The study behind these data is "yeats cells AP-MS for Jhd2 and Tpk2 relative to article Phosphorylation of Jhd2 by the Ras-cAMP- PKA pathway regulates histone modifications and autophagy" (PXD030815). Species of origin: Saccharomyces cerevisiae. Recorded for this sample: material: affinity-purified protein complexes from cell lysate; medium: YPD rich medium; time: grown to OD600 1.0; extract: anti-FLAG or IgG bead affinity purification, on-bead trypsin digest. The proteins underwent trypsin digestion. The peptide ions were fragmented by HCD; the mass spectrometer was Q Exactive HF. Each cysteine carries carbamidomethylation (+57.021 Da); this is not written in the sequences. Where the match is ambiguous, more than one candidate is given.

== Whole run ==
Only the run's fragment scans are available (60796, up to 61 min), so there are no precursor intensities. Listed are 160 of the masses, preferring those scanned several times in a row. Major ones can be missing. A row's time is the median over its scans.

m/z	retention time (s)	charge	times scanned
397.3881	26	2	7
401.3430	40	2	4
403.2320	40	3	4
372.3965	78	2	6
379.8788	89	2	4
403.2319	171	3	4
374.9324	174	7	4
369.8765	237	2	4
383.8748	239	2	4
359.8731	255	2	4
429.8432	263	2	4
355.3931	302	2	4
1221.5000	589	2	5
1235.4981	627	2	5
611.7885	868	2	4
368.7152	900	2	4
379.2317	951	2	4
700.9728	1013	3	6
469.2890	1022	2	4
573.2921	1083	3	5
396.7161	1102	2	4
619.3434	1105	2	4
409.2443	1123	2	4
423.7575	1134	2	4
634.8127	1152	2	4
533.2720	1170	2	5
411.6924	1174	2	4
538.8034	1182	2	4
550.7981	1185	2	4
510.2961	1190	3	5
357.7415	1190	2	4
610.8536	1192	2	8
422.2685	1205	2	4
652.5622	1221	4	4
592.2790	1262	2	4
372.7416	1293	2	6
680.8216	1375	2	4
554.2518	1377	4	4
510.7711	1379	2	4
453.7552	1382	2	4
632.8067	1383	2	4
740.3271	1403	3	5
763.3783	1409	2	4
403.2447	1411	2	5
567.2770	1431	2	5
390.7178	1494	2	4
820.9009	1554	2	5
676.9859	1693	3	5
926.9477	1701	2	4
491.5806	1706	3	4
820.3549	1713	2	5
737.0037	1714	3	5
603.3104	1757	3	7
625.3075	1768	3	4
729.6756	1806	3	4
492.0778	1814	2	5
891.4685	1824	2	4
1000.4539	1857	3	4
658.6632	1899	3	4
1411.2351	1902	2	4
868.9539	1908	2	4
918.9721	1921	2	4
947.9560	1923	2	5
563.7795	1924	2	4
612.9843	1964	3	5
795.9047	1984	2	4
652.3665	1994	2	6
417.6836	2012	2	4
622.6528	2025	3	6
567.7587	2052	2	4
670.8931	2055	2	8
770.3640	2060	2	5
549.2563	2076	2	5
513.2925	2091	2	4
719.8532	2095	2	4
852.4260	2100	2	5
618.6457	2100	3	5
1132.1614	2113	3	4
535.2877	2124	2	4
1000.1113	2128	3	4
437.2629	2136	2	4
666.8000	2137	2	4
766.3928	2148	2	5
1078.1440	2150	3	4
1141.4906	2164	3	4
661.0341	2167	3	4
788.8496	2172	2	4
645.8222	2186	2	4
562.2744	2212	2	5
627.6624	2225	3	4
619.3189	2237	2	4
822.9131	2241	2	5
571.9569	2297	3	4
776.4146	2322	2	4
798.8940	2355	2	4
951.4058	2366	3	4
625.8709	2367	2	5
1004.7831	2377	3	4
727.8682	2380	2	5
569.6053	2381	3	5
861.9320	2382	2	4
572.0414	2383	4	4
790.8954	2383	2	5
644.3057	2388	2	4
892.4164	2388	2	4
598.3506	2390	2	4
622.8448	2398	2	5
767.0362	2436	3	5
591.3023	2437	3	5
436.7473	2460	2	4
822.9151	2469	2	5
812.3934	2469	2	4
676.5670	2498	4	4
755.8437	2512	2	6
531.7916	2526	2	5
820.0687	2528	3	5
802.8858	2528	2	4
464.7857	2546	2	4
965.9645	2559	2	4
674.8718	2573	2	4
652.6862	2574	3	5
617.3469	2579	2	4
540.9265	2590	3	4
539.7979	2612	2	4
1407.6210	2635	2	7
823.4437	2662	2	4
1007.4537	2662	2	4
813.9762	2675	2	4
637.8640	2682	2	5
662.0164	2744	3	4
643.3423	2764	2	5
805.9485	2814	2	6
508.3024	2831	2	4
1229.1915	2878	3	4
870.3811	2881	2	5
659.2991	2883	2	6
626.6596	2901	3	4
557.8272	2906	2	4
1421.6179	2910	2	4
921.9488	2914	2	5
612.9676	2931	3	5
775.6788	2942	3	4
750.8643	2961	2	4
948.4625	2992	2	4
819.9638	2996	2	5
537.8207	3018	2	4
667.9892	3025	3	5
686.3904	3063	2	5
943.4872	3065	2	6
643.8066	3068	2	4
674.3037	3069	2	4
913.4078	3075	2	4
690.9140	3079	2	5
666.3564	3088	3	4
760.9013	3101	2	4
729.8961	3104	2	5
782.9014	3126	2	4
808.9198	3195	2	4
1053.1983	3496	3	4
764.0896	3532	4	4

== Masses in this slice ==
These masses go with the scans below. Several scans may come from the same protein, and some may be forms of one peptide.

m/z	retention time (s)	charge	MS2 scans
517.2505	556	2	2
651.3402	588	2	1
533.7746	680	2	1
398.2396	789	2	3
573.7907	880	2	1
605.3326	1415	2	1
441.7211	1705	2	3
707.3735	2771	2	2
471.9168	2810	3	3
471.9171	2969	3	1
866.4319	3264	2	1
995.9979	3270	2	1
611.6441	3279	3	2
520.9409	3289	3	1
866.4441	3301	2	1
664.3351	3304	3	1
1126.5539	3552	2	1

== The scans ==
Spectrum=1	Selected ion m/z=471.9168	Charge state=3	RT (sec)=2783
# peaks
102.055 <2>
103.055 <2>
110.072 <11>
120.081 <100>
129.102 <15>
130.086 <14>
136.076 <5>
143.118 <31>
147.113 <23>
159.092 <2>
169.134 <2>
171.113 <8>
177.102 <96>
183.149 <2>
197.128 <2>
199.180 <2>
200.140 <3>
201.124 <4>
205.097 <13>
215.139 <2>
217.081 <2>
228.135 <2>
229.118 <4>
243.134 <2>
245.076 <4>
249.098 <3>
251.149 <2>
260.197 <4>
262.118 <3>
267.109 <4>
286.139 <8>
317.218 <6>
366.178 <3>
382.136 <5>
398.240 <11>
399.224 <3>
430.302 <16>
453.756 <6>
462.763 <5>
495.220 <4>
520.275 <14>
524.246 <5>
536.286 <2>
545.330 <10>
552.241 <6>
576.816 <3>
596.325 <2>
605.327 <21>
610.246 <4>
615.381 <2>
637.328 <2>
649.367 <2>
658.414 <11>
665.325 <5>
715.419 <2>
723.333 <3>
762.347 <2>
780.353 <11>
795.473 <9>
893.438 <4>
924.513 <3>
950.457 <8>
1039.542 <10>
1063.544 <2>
Explained peaks: 102.055: imm. E, 110.072: imm. H, 120.081: imm. F, 129.102: y1-H2O, 130.086: y1-NH3, 143.118: internal GI-CO, 147.113: y1, 171.113: internal GI, 177.102: a2, 201.124: internal ID-CO, 205.097: b2, 217.081: internal DE-CO, 229.118: internal ID, 245.076: internal DE, 249.098: internal EH-H2O, 251.149: internal HI, 260.197: y2, 262.118: b3, 267.109: internal EH, 286.139: internal GID, 317.218: y3, 366.178: internal HID, 382.136: internal DEH, 398.240: y7^2+, 399.224: internal IDLG, 430.302: y4, 453.756: y8-H2O^2+, 462.763: y8^2+, 495.220: internal IDEH, 520.275: y9^2+, 545.330: y5, 576.816: y10^2+, 596.325: y11-H2O^2+, 605.327: y11^2+, 658.414: y6, 795.473: y7, 924.513: y8, 1039.542: y9
Rank 1: GFGIDEHIDLGIK
Match probability: 99%

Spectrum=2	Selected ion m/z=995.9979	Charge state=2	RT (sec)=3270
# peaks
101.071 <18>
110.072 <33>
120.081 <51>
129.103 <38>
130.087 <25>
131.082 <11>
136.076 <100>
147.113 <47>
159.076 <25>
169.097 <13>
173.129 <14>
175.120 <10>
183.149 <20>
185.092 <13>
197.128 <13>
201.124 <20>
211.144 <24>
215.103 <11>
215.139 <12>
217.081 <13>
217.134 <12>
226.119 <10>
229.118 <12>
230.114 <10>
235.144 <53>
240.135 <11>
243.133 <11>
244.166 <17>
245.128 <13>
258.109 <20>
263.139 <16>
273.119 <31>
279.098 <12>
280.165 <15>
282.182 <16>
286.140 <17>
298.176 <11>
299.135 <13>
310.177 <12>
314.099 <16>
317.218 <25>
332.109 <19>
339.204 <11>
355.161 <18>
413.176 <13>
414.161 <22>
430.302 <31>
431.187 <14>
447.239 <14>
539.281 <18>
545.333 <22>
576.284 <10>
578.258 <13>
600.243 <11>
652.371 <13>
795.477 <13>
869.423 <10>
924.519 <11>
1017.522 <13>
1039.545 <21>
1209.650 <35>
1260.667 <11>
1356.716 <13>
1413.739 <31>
Against scan 1, the neutral mass is about 577.25 Da heavier. The peaks in common include scan 1's y1, y3, y4, y5, y7, y8 and y9.
Explained peaks: 110.072: imm. H, 120.081: imm. F, 129.103: y1-H2O, 130.087: y1-NH3, 131.082: a2, 147.113: y1, 159.076: b2, 230.114: internal ATG, 273.119: internal TGN, 286.140: internal GID, 299.135: b4-H2O, 317.218: y3, 413.176: b5-H2O, 414.161: b5-NH3, 430.302: y4, 431.187: b5, 545.333: y5, 578.258: b6, 795.477: y7, 924.519: y8, 1039.545: y9, 1209.650: y11, 1356.716: y12, 1413.739: y13
Rank 1: SATGNFGFGIDEHIDLGIK
Match probability: 99%

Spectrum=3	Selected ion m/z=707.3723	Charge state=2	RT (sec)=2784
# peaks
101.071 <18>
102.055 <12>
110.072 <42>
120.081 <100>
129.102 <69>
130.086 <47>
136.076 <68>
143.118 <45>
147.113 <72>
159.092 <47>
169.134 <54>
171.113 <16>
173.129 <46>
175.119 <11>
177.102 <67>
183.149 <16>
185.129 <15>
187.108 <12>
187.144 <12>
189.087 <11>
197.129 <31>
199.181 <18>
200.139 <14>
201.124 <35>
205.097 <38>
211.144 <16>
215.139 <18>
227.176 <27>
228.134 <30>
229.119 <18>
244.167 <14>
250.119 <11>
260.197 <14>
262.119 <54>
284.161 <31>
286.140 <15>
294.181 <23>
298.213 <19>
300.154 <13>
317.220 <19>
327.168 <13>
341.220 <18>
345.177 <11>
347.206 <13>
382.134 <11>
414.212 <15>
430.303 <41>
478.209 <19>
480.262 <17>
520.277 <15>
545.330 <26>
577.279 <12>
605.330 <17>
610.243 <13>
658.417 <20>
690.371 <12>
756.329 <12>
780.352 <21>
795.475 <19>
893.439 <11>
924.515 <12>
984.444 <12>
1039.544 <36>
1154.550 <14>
Same neutral mass as scan 1, at another charge and at about the same time. Shared peaks include scan 1's y4, y5, y6, y7, y8, y9, y9^2+ and y11^2+.
Explained peaks: 102.055: imm. E, 110.072: imm. H, 120.081: imm. F, 129.102: y1-H2O, 130.086: y1-NH3, 143.118: internal GI-CO, 147.113: y1, 171.113: internal GI, 177.102: a2, 201.124: internal ID-CO, 205.097: b2, 229.119: internal ID, 260.197: y2, 262.119: b3, 286.140: internal GID, 317.220: y3, 382.134: internal DEH, 430.303: y4, 520.277: y9^2+, 545.330: y5, 605.330: y11^2+, 658.417: y6, 756.329: b7, 795.475: y7, 924.515: y8, 984.444: b9, 1039.544: y9, 1154.550: b11
Rank 1: GFGIDEHIDLGIK
Match probability: 99%

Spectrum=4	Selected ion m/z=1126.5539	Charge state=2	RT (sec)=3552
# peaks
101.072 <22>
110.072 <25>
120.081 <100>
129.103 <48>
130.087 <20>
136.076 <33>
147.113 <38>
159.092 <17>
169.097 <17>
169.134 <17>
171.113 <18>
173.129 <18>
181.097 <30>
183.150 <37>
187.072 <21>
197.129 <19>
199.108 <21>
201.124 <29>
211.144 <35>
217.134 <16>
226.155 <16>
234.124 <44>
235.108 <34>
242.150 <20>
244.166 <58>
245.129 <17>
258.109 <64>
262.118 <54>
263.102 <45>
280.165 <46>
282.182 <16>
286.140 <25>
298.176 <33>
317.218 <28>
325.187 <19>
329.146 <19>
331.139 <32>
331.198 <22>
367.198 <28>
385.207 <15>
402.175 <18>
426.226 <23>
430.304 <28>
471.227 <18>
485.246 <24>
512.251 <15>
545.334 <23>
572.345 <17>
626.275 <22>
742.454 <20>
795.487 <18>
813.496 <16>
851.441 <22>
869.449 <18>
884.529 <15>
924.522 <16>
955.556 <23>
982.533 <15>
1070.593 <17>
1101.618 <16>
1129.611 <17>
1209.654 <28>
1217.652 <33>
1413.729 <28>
Relative to scan 2, this peptide measures about 261.11 Da heavier. Shared peaks include that scan's y1, y3, y4, y5, y7, y8, y11 and y13.
Explained peaks: 110.072: imm. H, 120.081: imm. F, 129.103: y1-H2O, 130.087: y1-NH3, 147.113: y1, 234.124: a2, 262.118: b2, 286.140: internal GID, 317.218: y3, 331.139: b3-H2O, 402.175: b4-H2O, 430.304: y4, 545.334: y5, 795.487: y7, 924.522: y8, 1209.654: y11, 1413.729: y13
Rank 1: NFSATGNFGFGIDEHIDLGIK
Match probability: 90%

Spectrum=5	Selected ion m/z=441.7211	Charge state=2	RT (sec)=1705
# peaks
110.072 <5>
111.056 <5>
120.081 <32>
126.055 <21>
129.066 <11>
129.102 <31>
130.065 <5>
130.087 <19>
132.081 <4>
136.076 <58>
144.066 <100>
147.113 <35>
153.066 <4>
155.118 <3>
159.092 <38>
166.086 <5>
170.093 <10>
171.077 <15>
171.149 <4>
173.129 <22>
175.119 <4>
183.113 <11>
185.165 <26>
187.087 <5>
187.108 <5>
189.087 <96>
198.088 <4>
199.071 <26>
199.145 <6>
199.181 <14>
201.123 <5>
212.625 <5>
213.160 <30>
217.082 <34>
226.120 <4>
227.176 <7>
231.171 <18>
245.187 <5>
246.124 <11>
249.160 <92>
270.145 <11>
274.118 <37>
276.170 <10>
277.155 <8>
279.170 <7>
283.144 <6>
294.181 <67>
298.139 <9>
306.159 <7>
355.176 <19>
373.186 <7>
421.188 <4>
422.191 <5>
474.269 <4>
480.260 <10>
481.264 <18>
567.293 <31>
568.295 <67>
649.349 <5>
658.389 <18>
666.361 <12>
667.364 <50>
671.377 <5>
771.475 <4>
Explained peaks: 120.081: imm. F, 129.102: y1-H2O, 130.087: y1-NH3, 147.113: y1, 159.092: imm. W, 189.087: a2, 199.071: b2-H2O, 217.082: b2, 276.170: y2-H2O, 277.155: y2-NH3, 294.181: y2, 298.139: b3-H2O, 355.176: internal VSW-H2O, 373.186: internal VSW, 421.188: internal SWF, 480.260: y3, 567.293: y4, 666.361: y5
Rank 1: DTVSWFK
Match probability: 99%

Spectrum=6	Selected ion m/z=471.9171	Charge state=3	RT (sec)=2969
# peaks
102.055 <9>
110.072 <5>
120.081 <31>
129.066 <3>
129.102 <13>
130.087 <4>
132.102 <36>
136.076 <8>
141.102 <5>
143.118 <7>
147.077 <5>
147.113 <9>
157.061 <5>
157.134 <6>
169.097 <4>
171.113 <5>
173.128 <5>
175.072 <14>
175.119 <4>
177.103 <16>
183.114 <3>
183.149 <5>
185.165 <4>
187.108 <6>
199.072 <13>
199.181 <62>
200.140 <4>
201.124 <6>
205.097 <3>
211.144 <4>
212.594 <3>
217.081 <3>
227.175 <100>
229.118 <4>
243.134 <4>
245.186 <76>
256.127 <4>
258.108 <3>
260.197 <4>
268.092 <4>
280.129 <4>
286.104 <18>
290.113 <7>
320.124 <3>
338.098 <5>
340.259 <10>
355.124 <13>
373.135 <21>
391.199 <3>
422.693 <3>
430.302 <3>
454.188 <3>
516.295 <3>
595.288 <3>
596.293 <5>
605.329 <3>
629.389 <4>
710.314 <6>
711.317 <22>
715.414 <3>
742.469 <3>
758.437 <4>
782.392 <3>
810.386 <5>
Explained peaks: 102.055: imm. E, 110.072: imm. H, 120.081: imm. F, 129.102: y1-H2O, 130.087: y1-NH3, 147.113: y1, 177.103: a2, 205.097: b2, 260.197: y2, 430.302: y4, 605.329: y11^2+
Rank 1: GFGIDEHIDLGIK
Match probability: 50%
Close rivals: another sequence or form (50%)

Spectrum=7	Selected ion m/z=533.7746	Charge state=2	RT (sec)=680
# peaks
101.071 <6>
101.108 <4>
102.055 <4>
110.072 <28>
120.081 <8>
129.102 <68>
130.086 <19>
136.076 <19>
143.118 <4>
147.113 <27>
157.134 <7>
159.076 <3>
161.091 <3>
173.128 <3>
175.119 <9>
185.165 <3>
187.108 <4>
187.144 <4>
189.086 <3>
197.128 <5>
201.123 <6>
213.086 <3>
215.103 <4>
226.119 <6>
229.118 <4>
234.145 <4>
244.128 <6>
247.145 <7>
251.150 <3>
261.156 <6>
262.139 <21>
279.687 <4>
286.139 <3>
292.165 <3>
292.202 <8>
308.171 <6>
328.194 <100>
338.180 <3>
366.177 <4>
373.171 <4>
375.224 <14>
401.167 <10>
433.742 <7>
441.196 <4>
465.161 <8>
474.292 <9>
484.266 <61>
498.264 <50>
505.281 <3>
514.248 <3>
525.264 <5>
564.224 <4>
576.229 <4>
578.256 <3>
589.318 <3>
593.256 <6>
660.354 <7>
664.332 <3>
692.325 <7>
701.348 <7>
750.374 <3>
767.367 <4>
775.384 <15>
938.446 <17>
Explained peaks: 101.108: a1, 129.102: y1-H2O, 130.086: y1-NH3, 136.076: imm. Y, 147.113: y1, 244.128: y2-H2O, 262.139: y2, 286.139: internal ADV, 292.165: b2, 375.224: y3, 401.167: internal DADV, 465.161: internal YDAD, 474.292: y4, 525.264: prec-NH3^2+, 576.229: b5-NH3, 589.318: y5, 593.256: b5, 660.354: y6, 664.332: a6, 692.325: b6, 775.384: y7, 938.446: y8
Rank 1: KYDADVLDK
Match probability: 99%

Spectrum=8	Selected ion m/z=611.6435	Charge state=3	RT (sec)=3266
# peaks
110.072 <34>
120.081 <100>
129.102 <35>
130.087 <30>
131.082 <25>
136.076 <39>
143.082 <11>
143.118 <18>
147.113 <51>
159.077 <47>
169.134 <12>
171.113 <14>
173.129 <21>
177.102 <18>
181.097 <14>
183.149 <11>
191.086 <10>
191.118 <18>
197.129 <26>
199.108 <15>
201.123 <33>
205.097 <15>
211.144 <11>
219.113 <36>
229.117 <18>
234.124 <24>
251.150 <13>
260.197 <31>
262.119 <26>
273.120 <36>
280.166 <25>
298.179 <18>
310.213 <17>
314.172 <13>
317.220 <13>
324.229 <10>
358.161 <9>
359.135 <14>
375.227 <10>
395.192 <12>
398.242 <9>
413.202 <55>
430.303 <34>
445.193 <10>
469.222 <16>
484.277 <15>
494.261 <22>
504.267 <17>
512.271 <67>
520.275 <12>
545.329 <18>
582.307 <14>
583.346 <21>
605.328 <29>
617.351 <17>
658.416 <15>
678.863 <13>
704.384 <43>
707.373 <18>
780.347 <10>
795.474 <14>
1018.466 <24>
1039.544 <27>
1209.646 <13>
Relative to scan 2, this peptide measures about 158.07 Da lighter. Shared peaks include that scan's y1, y3, y4, y5, y7, y9 and y11. Moved by the same mass: that scan's b5 to 273.120 (b3 here).
Explained peaks: 110.072: imm. H, 120.081: imm. F, 129.102: y1-H2O, 130.087: y1-NH3, 131.082: a2, 147.113: y1, 159.077: b2, 260.197: y2, 262.119: internal GFG, 273.120: b3, 317.220: y3, 358.161: internal IDE, 398.242: y7^2+, 430.303: y4, 520.275: y9^2+, 545.329: y5, 605.328: y11^2+, 658.416: y6, 678.863: y12^2+, 707.373: y13^2+, 795.474: y7, 1039.544: y9, 1209.646: y11
Rank 1: TGNFGFGIDEHIDLGIK
Match probability: 99%

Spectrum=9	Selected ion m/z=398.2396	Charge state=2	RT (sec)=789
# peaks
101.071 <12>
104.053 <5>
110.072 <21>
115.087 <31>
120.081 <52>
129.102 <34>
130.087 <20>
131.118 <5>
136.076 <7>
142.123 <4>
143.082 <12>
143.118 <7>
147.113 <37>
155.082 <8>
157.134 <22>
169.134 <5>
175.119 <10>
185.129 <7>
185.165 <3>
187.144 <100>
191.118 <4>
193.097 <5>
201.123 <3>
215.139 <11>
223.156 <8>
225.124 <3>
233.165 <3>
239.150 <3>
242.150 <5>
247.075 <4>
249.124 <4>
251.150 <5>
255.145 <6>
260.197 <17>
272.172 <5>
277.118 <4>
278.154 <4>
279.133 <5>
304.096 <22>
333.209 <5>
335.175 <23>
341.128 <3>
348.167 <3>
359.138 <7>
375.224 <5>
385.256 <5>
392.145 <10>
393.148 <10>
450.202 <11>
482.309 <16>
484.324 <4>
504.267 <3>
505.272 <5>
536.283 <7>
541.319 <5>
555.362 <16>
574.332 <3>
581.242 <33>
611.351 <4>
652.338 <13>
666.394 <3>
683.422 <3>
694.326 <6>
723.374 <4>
Compared with scan 3, this peptide measures about 618.27 Da lighter. Shared peaks include that scan's y1 and y2. Moved by the same mass: that scan's b11 to 536.283 (b5 here).
Explained peaks: 110.072: imm. H, 129.102: y1-H2O, 130.087: y1-NH3, 147.113: y1, 223.156: a2, 251.150: b2, 260.197: y2, 348.167: b3-H2O, 536.283: b5
Rank 1: HIDLGIK
Match probability: 80%
Close rivals: another sequence or form (20%)

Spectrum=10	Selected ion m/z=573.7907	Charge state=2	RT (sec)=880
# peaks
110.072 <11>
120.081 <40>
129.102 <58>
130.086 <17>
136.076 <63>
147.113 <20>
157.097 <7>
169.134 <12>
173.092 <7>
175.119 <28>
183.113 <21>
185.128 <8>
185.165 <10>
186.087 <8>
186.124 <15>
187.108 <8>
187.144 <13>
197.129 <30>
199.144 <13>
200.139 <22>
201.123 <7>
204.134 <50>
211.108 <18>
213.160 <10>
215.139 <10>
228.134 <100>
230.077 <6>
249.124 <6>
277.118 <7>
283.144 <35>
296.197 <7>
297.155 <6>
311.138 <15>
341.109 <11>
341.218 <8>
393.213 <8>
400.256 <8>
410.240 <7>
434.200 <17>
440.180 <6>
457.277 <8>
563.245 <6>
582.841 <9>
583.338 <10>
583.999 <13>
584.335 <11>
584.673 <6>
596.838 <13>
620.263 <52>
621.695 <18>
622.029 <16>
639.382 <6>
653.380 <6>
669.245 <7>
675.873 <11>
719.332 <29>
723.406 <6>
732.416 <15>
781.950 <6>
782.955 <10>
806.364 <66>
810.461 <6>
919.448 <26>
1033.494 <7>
Explained peaks: 175.119: y1, 200.139: a2, 211.108: b2-NH3, 228.134: b2, 341.218: b3, 410.240: b4-H2O, 434.200: y4, 563.245: y5, 584.335: b6, 620.263: y6, 719.332: y7, 806.364: y8, 919.448: y9, 1033.494: y10
Rank 1: LNISVGESGDR
Match probability: 99%

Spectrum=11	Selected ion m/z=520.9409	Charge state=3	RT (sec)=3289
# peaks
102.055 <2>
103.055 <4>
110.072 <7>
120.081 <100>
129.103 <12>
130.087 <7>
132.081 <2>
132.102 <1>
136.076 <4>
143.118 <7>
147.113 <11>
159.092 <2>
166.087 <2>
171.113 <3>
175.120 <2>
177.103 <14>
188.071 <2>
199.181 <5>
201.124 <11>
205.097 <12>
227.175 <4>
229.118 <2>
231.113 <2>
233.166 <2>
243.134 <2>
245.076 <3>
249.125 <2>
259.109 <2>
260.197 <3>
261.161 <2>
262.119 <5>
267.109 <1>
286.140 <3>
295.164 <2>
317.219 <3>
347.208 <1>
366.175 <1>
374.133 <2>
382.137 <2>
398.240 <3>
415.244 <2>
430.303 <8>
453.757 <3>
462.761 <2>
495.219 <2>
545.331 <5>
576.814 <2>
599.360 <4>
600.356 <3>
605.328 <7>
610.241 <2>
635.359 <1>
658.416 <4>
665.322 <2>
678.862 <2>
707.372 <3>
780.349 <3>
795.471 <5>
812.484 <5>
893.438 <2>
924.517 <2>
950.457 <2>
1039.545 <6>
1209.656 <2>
Compared with scan 3, this peptide measures about 147.07 Da heavier. Recurring here: that scan's y3, y4, y5, y6, y7, y8, y9 and y11^2+.
Explained peaks: 102.055: imm. E, 110.072: imm. H, 120.081: imm. F, 129.103: y1-H2O, 130.087: y1-NH3, 143.118: internal GI-CO, 147.113: y1, 171.113: internal GI, 177.103: a2, 201.124: internal ID-CO, 205.097: b2, 229.118: internal ID, 245.076: internal DE, 260.197: y2, 262.119: internal GFG, 267.109: internal EH, 286.140: internal GID, 317.219: y3, 366.175: internal HID, 382.137: internal DEH, 398.240: y7^2+, 430.303: y4, 453.757: y8-H2O^2+, 462.761: y8^2+, 495.219: internal IDEH, 545.331: y5, 576.814: y10^2+, 605.328: y11^2+, 658.416: y6, 678.862: y12^2+, 707.372: y13^2+, 795.471: y7, 924.517: y8, 1039.545: y9, 1209.656: y11
Rank 1: FGFGIDEHIDLGIK
Match probability: 99%

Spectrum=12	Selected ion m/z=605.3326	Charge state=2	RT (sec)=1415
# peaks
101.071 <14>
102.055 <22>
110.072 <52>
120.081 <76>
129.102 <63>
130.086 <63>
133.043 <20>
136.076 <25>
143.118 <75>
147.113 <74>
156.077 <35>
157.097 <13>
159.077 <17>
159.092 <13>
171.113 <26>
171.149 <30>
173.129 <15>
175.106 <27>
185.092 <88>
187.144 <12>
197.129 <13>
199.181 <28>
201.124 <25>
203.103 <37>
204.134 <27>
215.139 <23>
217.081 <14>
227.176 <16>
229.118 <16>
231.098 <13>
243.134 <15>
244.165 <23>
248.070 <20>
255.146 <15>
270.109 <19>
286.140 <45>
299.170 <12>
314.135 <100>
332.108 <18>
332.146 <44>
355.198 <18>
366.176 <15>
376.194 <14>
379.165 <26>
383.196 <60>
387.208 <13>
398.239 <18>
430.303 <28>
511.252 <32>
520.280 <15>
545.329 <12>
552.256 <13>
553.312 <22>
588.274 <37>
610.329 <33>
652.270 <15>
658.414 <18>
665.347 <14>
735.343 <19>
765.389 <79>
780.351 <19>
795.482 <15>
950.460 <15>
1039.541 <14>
Compared with scan 1, this peptide measures about 204.08 Da lighter. The peaks in common include that scan's y1, y4, y5, y6, y7, y7^2+, y9 and y9^2+.
Explained peaks: 102.055: imm. E, 110.072: imm. H, 129.102: y1-H2O, 130.086: y1-NH3, 143.118: a2, 147.113: y1, 171.113: b2, 286.140: b3, 366.176: internal HID, 398.239: y7^2+, 430.303: y4, 520.280: y9^2+, 545.329: y5, 658.414: y6, 780.351: b7, 795.482: y7, 950.460: b9, 1039.541: y9
Rank 1: GIDEHIDLGIK
Match probability: 90%

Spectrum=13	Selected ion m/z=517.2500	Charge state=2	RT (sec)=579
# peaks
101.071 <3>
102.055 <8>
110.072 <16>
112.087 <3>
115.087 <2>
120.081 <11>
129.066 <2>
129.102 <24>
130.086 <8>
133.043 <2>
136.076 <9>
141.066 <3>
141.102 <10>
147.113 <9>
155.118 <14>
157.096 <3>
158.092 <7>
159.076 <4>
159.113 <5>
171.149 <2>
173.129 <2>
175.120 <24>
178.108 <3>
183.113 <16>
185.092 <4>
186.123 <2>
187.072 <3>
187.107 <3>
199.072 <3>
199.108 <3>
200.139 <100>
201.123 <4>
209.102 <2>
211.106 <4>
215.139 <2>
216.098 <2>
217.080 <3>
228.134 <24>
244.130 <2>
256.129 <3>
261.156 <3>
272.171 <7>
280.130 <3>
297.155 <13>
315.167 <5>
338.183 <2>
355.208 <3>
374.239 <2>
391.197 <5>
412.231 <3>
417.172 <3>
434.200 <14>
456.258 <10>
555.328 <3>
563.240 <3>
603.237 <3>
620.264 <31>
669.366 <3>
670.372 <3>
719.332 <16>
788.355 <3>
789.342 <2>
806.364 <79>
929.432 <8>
Against scan 10, this peptide measures about 113.08 Da lighter. The peaks in common include scan 10's y1, y4, y5, y6, y7 and y8. Shifted by that mass: scan 10's b3 to 228.134 (b2 here).
Explained peaks: 102.055: imm. E, 112.087: imm. R-NH3, 129.102: internal VG-CO, 157.096: internal VG, 158.092: y1-NH3, 159.076: internal GE-CO, 159.113: internal SV-CO, 173.129: internal IS-CO, 175.120: y1, 183.113: internal IS-H2O, 187.072: internal GE, 187.107: internal SV, 200.139: a2, 201.123: internal IS, 211.106: b2-NH3, 228.134: b2, 244.130: internal SVG, 297.155: b3-H2O, 315.167: b3, 417.172: y4-NH3, 434.200: y4, 563.240: y5, 603.237: y6-NH3, 620.264: y6, 719.332: y7, 788.355: y8-H2O, 789.342: y8-NH3, 806.364: y8
Rank 1: NISVGESGDR
Match probability: 99%

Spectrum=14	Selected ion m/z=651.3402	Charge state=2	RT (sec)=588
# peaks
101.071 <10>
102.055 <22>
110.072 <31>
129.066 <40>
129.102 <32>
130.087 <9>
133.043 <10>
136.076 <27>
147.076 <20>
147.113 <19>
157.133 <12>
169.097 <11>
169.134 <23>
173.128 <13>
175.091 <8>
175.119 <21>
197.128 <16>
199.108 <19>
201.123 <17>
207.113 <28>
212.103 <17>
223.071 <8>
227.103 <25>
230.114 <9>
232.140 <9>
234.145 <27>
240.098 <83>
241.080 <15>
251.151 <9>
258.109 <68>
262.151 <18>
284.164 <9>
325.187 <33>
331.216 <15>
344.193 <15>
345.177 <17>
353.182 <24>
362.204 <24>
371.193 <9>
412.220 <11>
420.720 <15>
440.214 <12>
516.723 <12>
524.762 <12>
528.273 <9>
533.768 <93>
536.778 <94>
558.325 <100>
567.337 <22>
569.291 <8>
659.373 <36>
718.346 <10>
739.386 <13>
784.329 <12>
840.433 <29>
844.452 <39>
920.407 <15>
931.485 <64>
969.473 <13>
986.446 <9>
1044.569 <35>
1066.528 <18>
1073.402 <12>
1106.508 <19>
Explained peaks: 101.071: imm. Q, 102.055: a1, 129.102: y1-H2O, 130.087: y1-NH3, 147.113: y1, 169.134: internal PV-CO, 173.128: internal LS-CO, 197.128: internal PV, 199.108: internal TP, 201.123: internal LS, 230.114: a2, 234.145: y2, 240.098: b2-H2O, 241.080: b2-NH3, 258.109: b2, 325.187: internal PVQ, 344.193: y3-H2O, 345.177: y3-NH3, 353.182: b3-H2O, 362.204: y3, 371.193: b3, 412.220: internal PVQS, 440.214: b4-H2O, 558.325: y5, 659.373: y6, 844.452: y8, 931.485: y9, 1044.569: y10
Rank 1: EQLSGQTPVQSK
Match probability: 99%

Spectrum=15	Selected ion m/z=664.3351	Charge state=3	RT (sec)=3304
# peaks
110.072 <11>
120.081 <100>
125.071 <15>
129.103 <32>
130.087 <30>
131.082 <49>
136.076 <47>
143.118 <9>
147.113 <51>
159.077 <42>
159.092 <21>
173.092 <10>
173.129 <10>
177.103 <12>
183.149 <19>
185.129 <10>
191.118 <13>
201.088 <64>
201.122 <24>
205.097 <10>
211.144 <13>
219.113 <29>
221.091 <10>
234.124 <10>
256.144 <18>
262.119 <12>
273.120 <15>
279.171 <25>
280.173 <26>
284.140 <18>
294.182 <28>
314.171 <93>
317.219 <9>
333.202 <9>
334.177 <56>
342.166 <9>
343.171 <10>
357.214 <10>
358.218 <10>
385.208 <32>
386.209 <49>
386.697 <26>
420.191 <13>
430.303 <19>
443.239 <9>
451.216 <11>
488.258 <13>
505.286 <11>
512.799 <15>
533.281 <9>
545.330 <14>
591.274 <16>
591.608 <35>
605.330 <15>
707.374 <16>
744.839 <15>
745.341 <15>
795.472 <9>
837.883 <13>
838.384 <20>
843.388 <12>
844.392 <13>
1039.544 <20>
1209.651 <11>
Same neutral mass as scan 2, in a different charge state. Shared peaks include that scan's b2, y1, y3, y4, y5, y7, y9 and y11.
Explained peaks: 110.072: imm. H, 120.081: imm. F, 129.103: y1-H2O, 130.087: y1-NH3, 131.082: a2, 147.113: y1, 159.077: b2, 262.119: internal GFG, 273.120: internal TGN, 317.219: y3, 420.191: internal TGNF, 430.303: y4, 545.330: y5, 605.330: y11^2+, 707.374: y13^2+, 795.472: y7, 1039.544: y9, 1209.651: y11
Rank 1: SATGNFGFGIDEHIDLGIK
Match probability: 99%

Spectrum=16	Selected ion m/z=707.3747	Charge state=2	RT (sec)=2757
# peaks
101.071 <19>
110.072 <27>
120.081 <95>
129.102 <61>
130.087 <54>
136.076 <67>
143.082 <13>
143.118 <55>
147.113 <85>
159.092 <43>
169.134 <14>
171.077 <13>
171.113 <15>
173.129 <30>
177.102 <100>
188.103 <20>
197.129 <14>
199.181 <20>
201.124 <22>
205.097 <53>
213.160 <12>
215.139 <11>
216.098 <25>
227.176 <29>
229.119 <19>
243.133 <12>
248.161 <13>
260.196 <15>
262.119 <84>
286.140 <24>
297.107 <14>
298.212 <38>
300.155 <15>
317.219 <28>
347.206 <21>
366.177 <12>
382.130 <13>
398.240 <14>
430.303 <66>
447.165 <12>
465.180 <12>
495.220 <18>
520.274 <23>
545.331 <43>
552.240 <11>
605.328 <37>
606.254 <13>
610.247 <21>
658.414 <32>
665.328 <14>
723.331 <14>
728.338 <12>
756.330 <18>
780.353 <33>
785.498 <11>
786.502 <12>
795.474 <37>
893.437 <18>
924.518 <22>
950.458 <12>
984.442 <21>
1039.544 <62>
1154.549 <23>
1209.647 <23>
Same precursor as scan 3 and at about the same time. Recurring here: that scan's y4, y5, y6, y7, y8, y9, y9^2+ and y11^2+.
Explained peaks: 110.072: imm. H, 120.081: imm. F, 129.102: y1-H2O, 130.087: y1-NH3, 143.118: internal GI-CO, 147.113: y1, 171.113: internal GI, 177.102: a2, 201.124: internal ID-CO, 205.097: b2, 229.119: internal ID, 260.196: y2, 262.119: b3, 286.140: internal GID, 317.219: y3, 366.177: internal HID, 398.240: y7^2+, 430.303: y4, 495.220: internal IDEH, 520.274: y9^2+, 545.331: y5, 605.328: y11^2+, 658.414: y6, 728.338: a7, 756.330: b7, 795.474: y7, 924.518: y8, 984.442: b9, 1039.544: y9, 1154.549: b11, 1209.647: y11
Rank 1: GFGIDEHIDLGIK
Match probability: 99%

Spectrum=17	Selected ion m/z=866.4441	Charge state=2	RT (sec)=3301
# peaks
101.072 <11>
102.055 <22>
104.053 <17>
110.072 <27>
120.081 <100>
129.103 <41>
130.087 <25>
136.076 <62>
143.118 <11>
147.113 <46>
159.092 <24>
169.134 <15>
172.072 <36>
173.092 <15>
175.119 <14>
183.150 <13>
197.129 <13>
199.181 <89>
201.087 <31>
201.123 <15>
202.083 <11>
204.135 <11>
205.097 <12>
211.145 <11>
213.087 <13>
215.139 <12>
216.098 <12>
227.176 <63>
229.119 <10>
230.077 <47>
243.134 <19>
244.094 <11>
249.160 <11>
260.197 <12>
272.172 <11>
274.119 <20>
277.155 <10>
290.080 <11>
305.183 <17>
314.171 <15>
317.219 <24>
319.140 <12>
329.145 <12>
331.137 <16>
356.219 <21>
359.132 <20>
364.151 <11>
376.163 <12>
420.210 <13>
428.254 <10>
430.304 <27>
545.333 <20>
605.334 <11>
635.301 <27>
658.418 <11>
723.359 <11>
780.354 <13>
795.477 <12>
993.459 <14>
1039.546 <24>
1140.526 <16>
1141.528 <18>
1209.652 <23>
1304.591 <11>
Relative to scan 8, the neutral mass is about 101.04 Da lighter. Recurring here: scan 8's y3, y4, y5, y6, y7, y9, y11 and y11^2+.
Explained peaks: 102.055: imm. E, 110.072: imm. H, 120.081: imm. F, 129.103: y1-H2O, 130.087: y1-NH3, 147.113: y1, 172.072: b2, 260.197: y2, 317.219: y3, 319.140: b3, 359.132: b4-NH3, 376.163: b4, 430.304: y4, 545.333: y5, 605.334: y11^2+, 658.418: y6, 795.477: y7, 1039.546: y9, 1209.652: y11
Rank 1: GNFGFGIDEHIDLGIK
Match probability: 90%

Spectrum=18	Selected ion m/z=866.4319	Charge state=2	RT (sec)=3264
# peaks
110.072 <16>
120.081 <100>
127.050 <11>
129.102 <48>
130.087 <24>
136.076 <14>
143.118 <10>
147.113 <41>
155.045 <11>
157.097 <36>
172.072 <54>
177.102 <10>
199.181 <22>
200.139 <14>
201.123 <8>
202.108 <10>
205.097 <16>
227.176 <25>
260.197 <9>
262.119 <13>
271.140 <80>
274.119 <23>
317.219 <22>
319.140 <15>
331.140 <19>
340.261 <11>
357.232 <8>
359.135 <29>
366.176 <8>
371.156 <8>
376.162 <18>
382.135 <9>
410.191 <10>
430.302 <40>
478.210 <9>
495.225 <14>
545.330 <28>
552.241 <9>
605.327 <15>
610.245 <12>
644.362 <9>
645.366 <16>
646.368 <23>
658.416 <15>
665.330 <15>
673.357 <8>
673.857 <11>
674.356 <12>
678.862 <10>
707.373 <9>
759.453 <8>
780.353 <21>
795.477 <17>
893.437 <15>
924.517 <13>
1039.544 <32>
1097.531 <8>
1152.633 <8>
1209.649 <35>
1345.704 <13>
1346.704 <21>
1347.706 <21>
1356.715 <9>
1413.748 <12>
Same precursor as scan 17. Recurring here: scan 17's y3, y4, y5, y6, y7, y9, y11 and y11^2+.
Explained peaks: 110.072: imm. H, 120.081: imm. F, 129.102: y1-H2O, 130.087: y1-NH3, 147.113: y1, 155.045: b2-NH3, 172.072: b2, 177.102: internal FG-CO, 205.097: internal FG, 260.197: y2, 262.119: internal NF, 317.219: y3, 319.140: b3, 359.135: b4-NH3, 366.176: internal HID, 376.162: b4, 382.135: internal DEH, 430.302: y4, 545.330: y5, 605.327: y11^2+, 658.416: y6, 678.862: y12^2+, 707.373: y13^2+, 795.477: y7, 924.517: y8, 1039.544: y9, 1152.633: y10, 1209.649: y11, 1356.715: y12, 1413.748: y13
Rank 1: GNFGFGIDEHIDLGIK
Match probability: 90%

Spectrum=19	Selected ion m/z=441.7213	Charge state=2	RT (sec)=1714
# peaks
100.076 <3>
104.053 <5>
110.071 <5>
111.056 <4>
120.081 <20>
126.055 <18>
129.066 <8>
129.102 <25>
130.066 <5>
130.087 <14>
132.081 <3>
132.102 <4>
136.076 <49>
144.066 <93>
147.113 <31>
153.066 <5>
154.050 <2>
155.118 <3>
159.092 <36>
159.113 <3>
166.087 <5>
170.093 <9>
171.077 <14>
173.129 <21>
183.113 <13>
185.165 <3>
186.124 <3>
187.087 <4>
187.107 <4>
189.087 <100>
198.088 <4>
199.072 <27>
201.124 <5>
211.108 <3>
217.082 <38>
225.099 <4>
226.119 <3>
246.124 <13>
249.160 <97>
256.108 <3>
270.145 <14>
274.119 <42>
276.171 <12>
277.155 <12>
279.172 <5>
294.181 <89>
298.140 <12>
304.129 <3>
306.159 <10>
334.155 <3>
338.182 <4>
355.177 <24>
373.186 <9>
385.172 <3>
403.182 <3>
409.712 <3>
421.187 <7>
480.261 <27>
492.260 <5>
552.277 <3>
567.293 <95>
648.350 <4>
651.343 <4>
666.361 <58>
The same precursor as scan 5 and at about the same time. Shared peaks include scan 5's b2, y1, y2, y3, y4 and y5.
Explained peaks: 120.081: imm. F, 129.102: y1-H2O, 130.087: y1-NH3, 147.113: y1, 159.092: imm. W, 159.113: internal VS-CO, 173.129: internal TV-CO, 183.113: internal TV-H2O, 187.107: internal VS, 189.087: a2, 199.072: b2-H2O, 201.124: internal TV, 217.082: b2, 246.124: internal SW-CO, 256.108: internal SW-H2O, 274.119: internal SW, 276.171: y2-H2O, 277.155: y2-NH3, 294.181: y2, 298.140: b3-H2O, 306.159: internal WF-CO, 334.155: internal WF, 355.177: internal VSW-H2O, 373.186: internal VSW, 385.172: b4-H2O, 403.182: b4, 421.187: internal SWF, 480.261: y3, 567.293: y4, 648.350: y5-H2O, 666.361: y5
Rank 1: DTVSWFK
Match probability: 99%

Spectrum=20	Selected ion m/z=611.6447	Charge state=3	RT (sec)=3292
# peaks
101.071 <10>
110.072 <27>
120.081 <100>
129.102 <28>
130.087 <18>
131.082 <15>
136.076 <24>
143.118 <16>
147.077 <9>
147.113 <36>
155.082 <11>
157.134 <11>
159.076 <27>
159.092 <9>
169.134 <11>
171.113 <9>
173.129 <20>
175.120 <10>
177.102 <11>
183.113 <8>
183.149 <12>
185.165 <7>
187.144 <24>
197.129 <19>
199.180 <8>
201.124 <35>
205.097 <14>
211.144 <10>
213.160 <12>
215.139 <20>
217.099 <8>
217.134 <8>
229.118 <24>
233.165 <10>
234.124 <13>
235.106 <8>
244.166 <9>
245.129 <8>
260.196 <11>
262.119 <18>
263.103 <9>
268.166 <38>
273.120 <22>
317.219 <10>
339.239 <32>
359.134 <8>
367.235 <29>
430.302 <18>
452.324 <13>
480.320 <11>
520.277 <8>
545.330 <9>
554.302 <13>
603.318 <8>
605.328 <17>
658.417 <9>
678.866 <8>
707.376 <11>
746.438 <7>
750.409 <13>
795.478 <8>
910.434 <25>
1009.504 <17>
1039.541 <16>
Same precursor as scan 8 and at about the same time. Recurring here: scan 8's y5, y6, y7, y9, y9^2+, y11^2+, y12^2+ and y13^2+.
Explained peaks: 110.072: imm. H, 120.081: imm. F, 129.102: y1-H2O, 130.087: y1-NH3, 131.082: a2, 147.113: y1, 159.076: b2, 245.129: a3, 260.196: y2, 262.119: internal GFG, 273.120: b3, 317.219: y3, 430.302: y4, 520.277: y9^2+, 545.330: y5, 605.328: y11^2+, 658.417: y6, 678.866: y12^2+, 707.376: y13^2+, 795.478: y7, 1039.541: y9
Rank 1: TGNFGFGIDEHIDLGIK
Match probability: 99%

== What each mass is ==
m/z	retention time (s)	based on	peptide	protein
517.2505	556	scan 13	NISVGESGDR	RPL11A (or a close relative)
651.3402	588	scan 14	EQLSGQTPVQSK	RPL11A (or a close relative)
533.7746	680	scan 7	KYDADVLDK	RPL11A (or a close relative)
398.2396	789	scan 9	HIDLGIK (uncertain)	RPL11A (or a close relative), if the peptide is right
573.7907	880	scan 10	LNISVGESGDR	RPL11A (or a close relative)
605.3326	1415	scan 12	GIDEHIDLGIK	RPL11A (or a close relative)
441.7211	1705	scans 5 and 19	DTVSWFK	RPL11A (or a close relative)
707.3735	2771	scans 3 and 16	GFGIDEHIDLGIK	RPL11A (or a close relative)
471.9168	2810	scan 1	GFGIDEHIDLGIK	RPL11A (or a close relative)
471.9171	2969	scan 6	GFGIDEHIDLGIK (only a guess)	RPL11A (or a close relative), if the peptide is right
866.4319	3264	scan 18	GNFGFGIDEHIDLGIK	RPL11A (or a close relative)
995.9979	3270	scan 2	SATGNFGFGIDEHIDLGIK	RPL11A (or a close relative)
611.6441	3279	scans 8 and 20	TGNFGFGIDEHIDLGIK	RPL11A (or a close relative)
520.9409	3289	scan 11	FGFGIDEHIDLGIK	RPL11A (or a close relative)
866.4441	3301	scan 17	GNFGFGIDEHIDLGIK	RPL11A (or a close relative)
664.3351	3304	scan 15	SATGNFGFGIDEHIDLGIK	RPL11A (or a close relative)
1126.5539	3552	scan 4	NFSATGNFGFGIDEHIDLGIK	RPL11A (or a close relative)

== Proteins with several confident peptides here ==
- Scans 1, 2, 3, 4, 5, 7, 8, 10, 11, 12, 13, 14, 15, 16, 17, 18, 19 and 20: 12 peptides of Large ribosomal subunit protein uL5A (RPL11A, P0C0W9). These scans cover residues 19-29, 38-49, 95-115, 158-164 and 166-174 of its 174 residues. Each could also come from a close relative. Scans 6 and 9 may belong here too.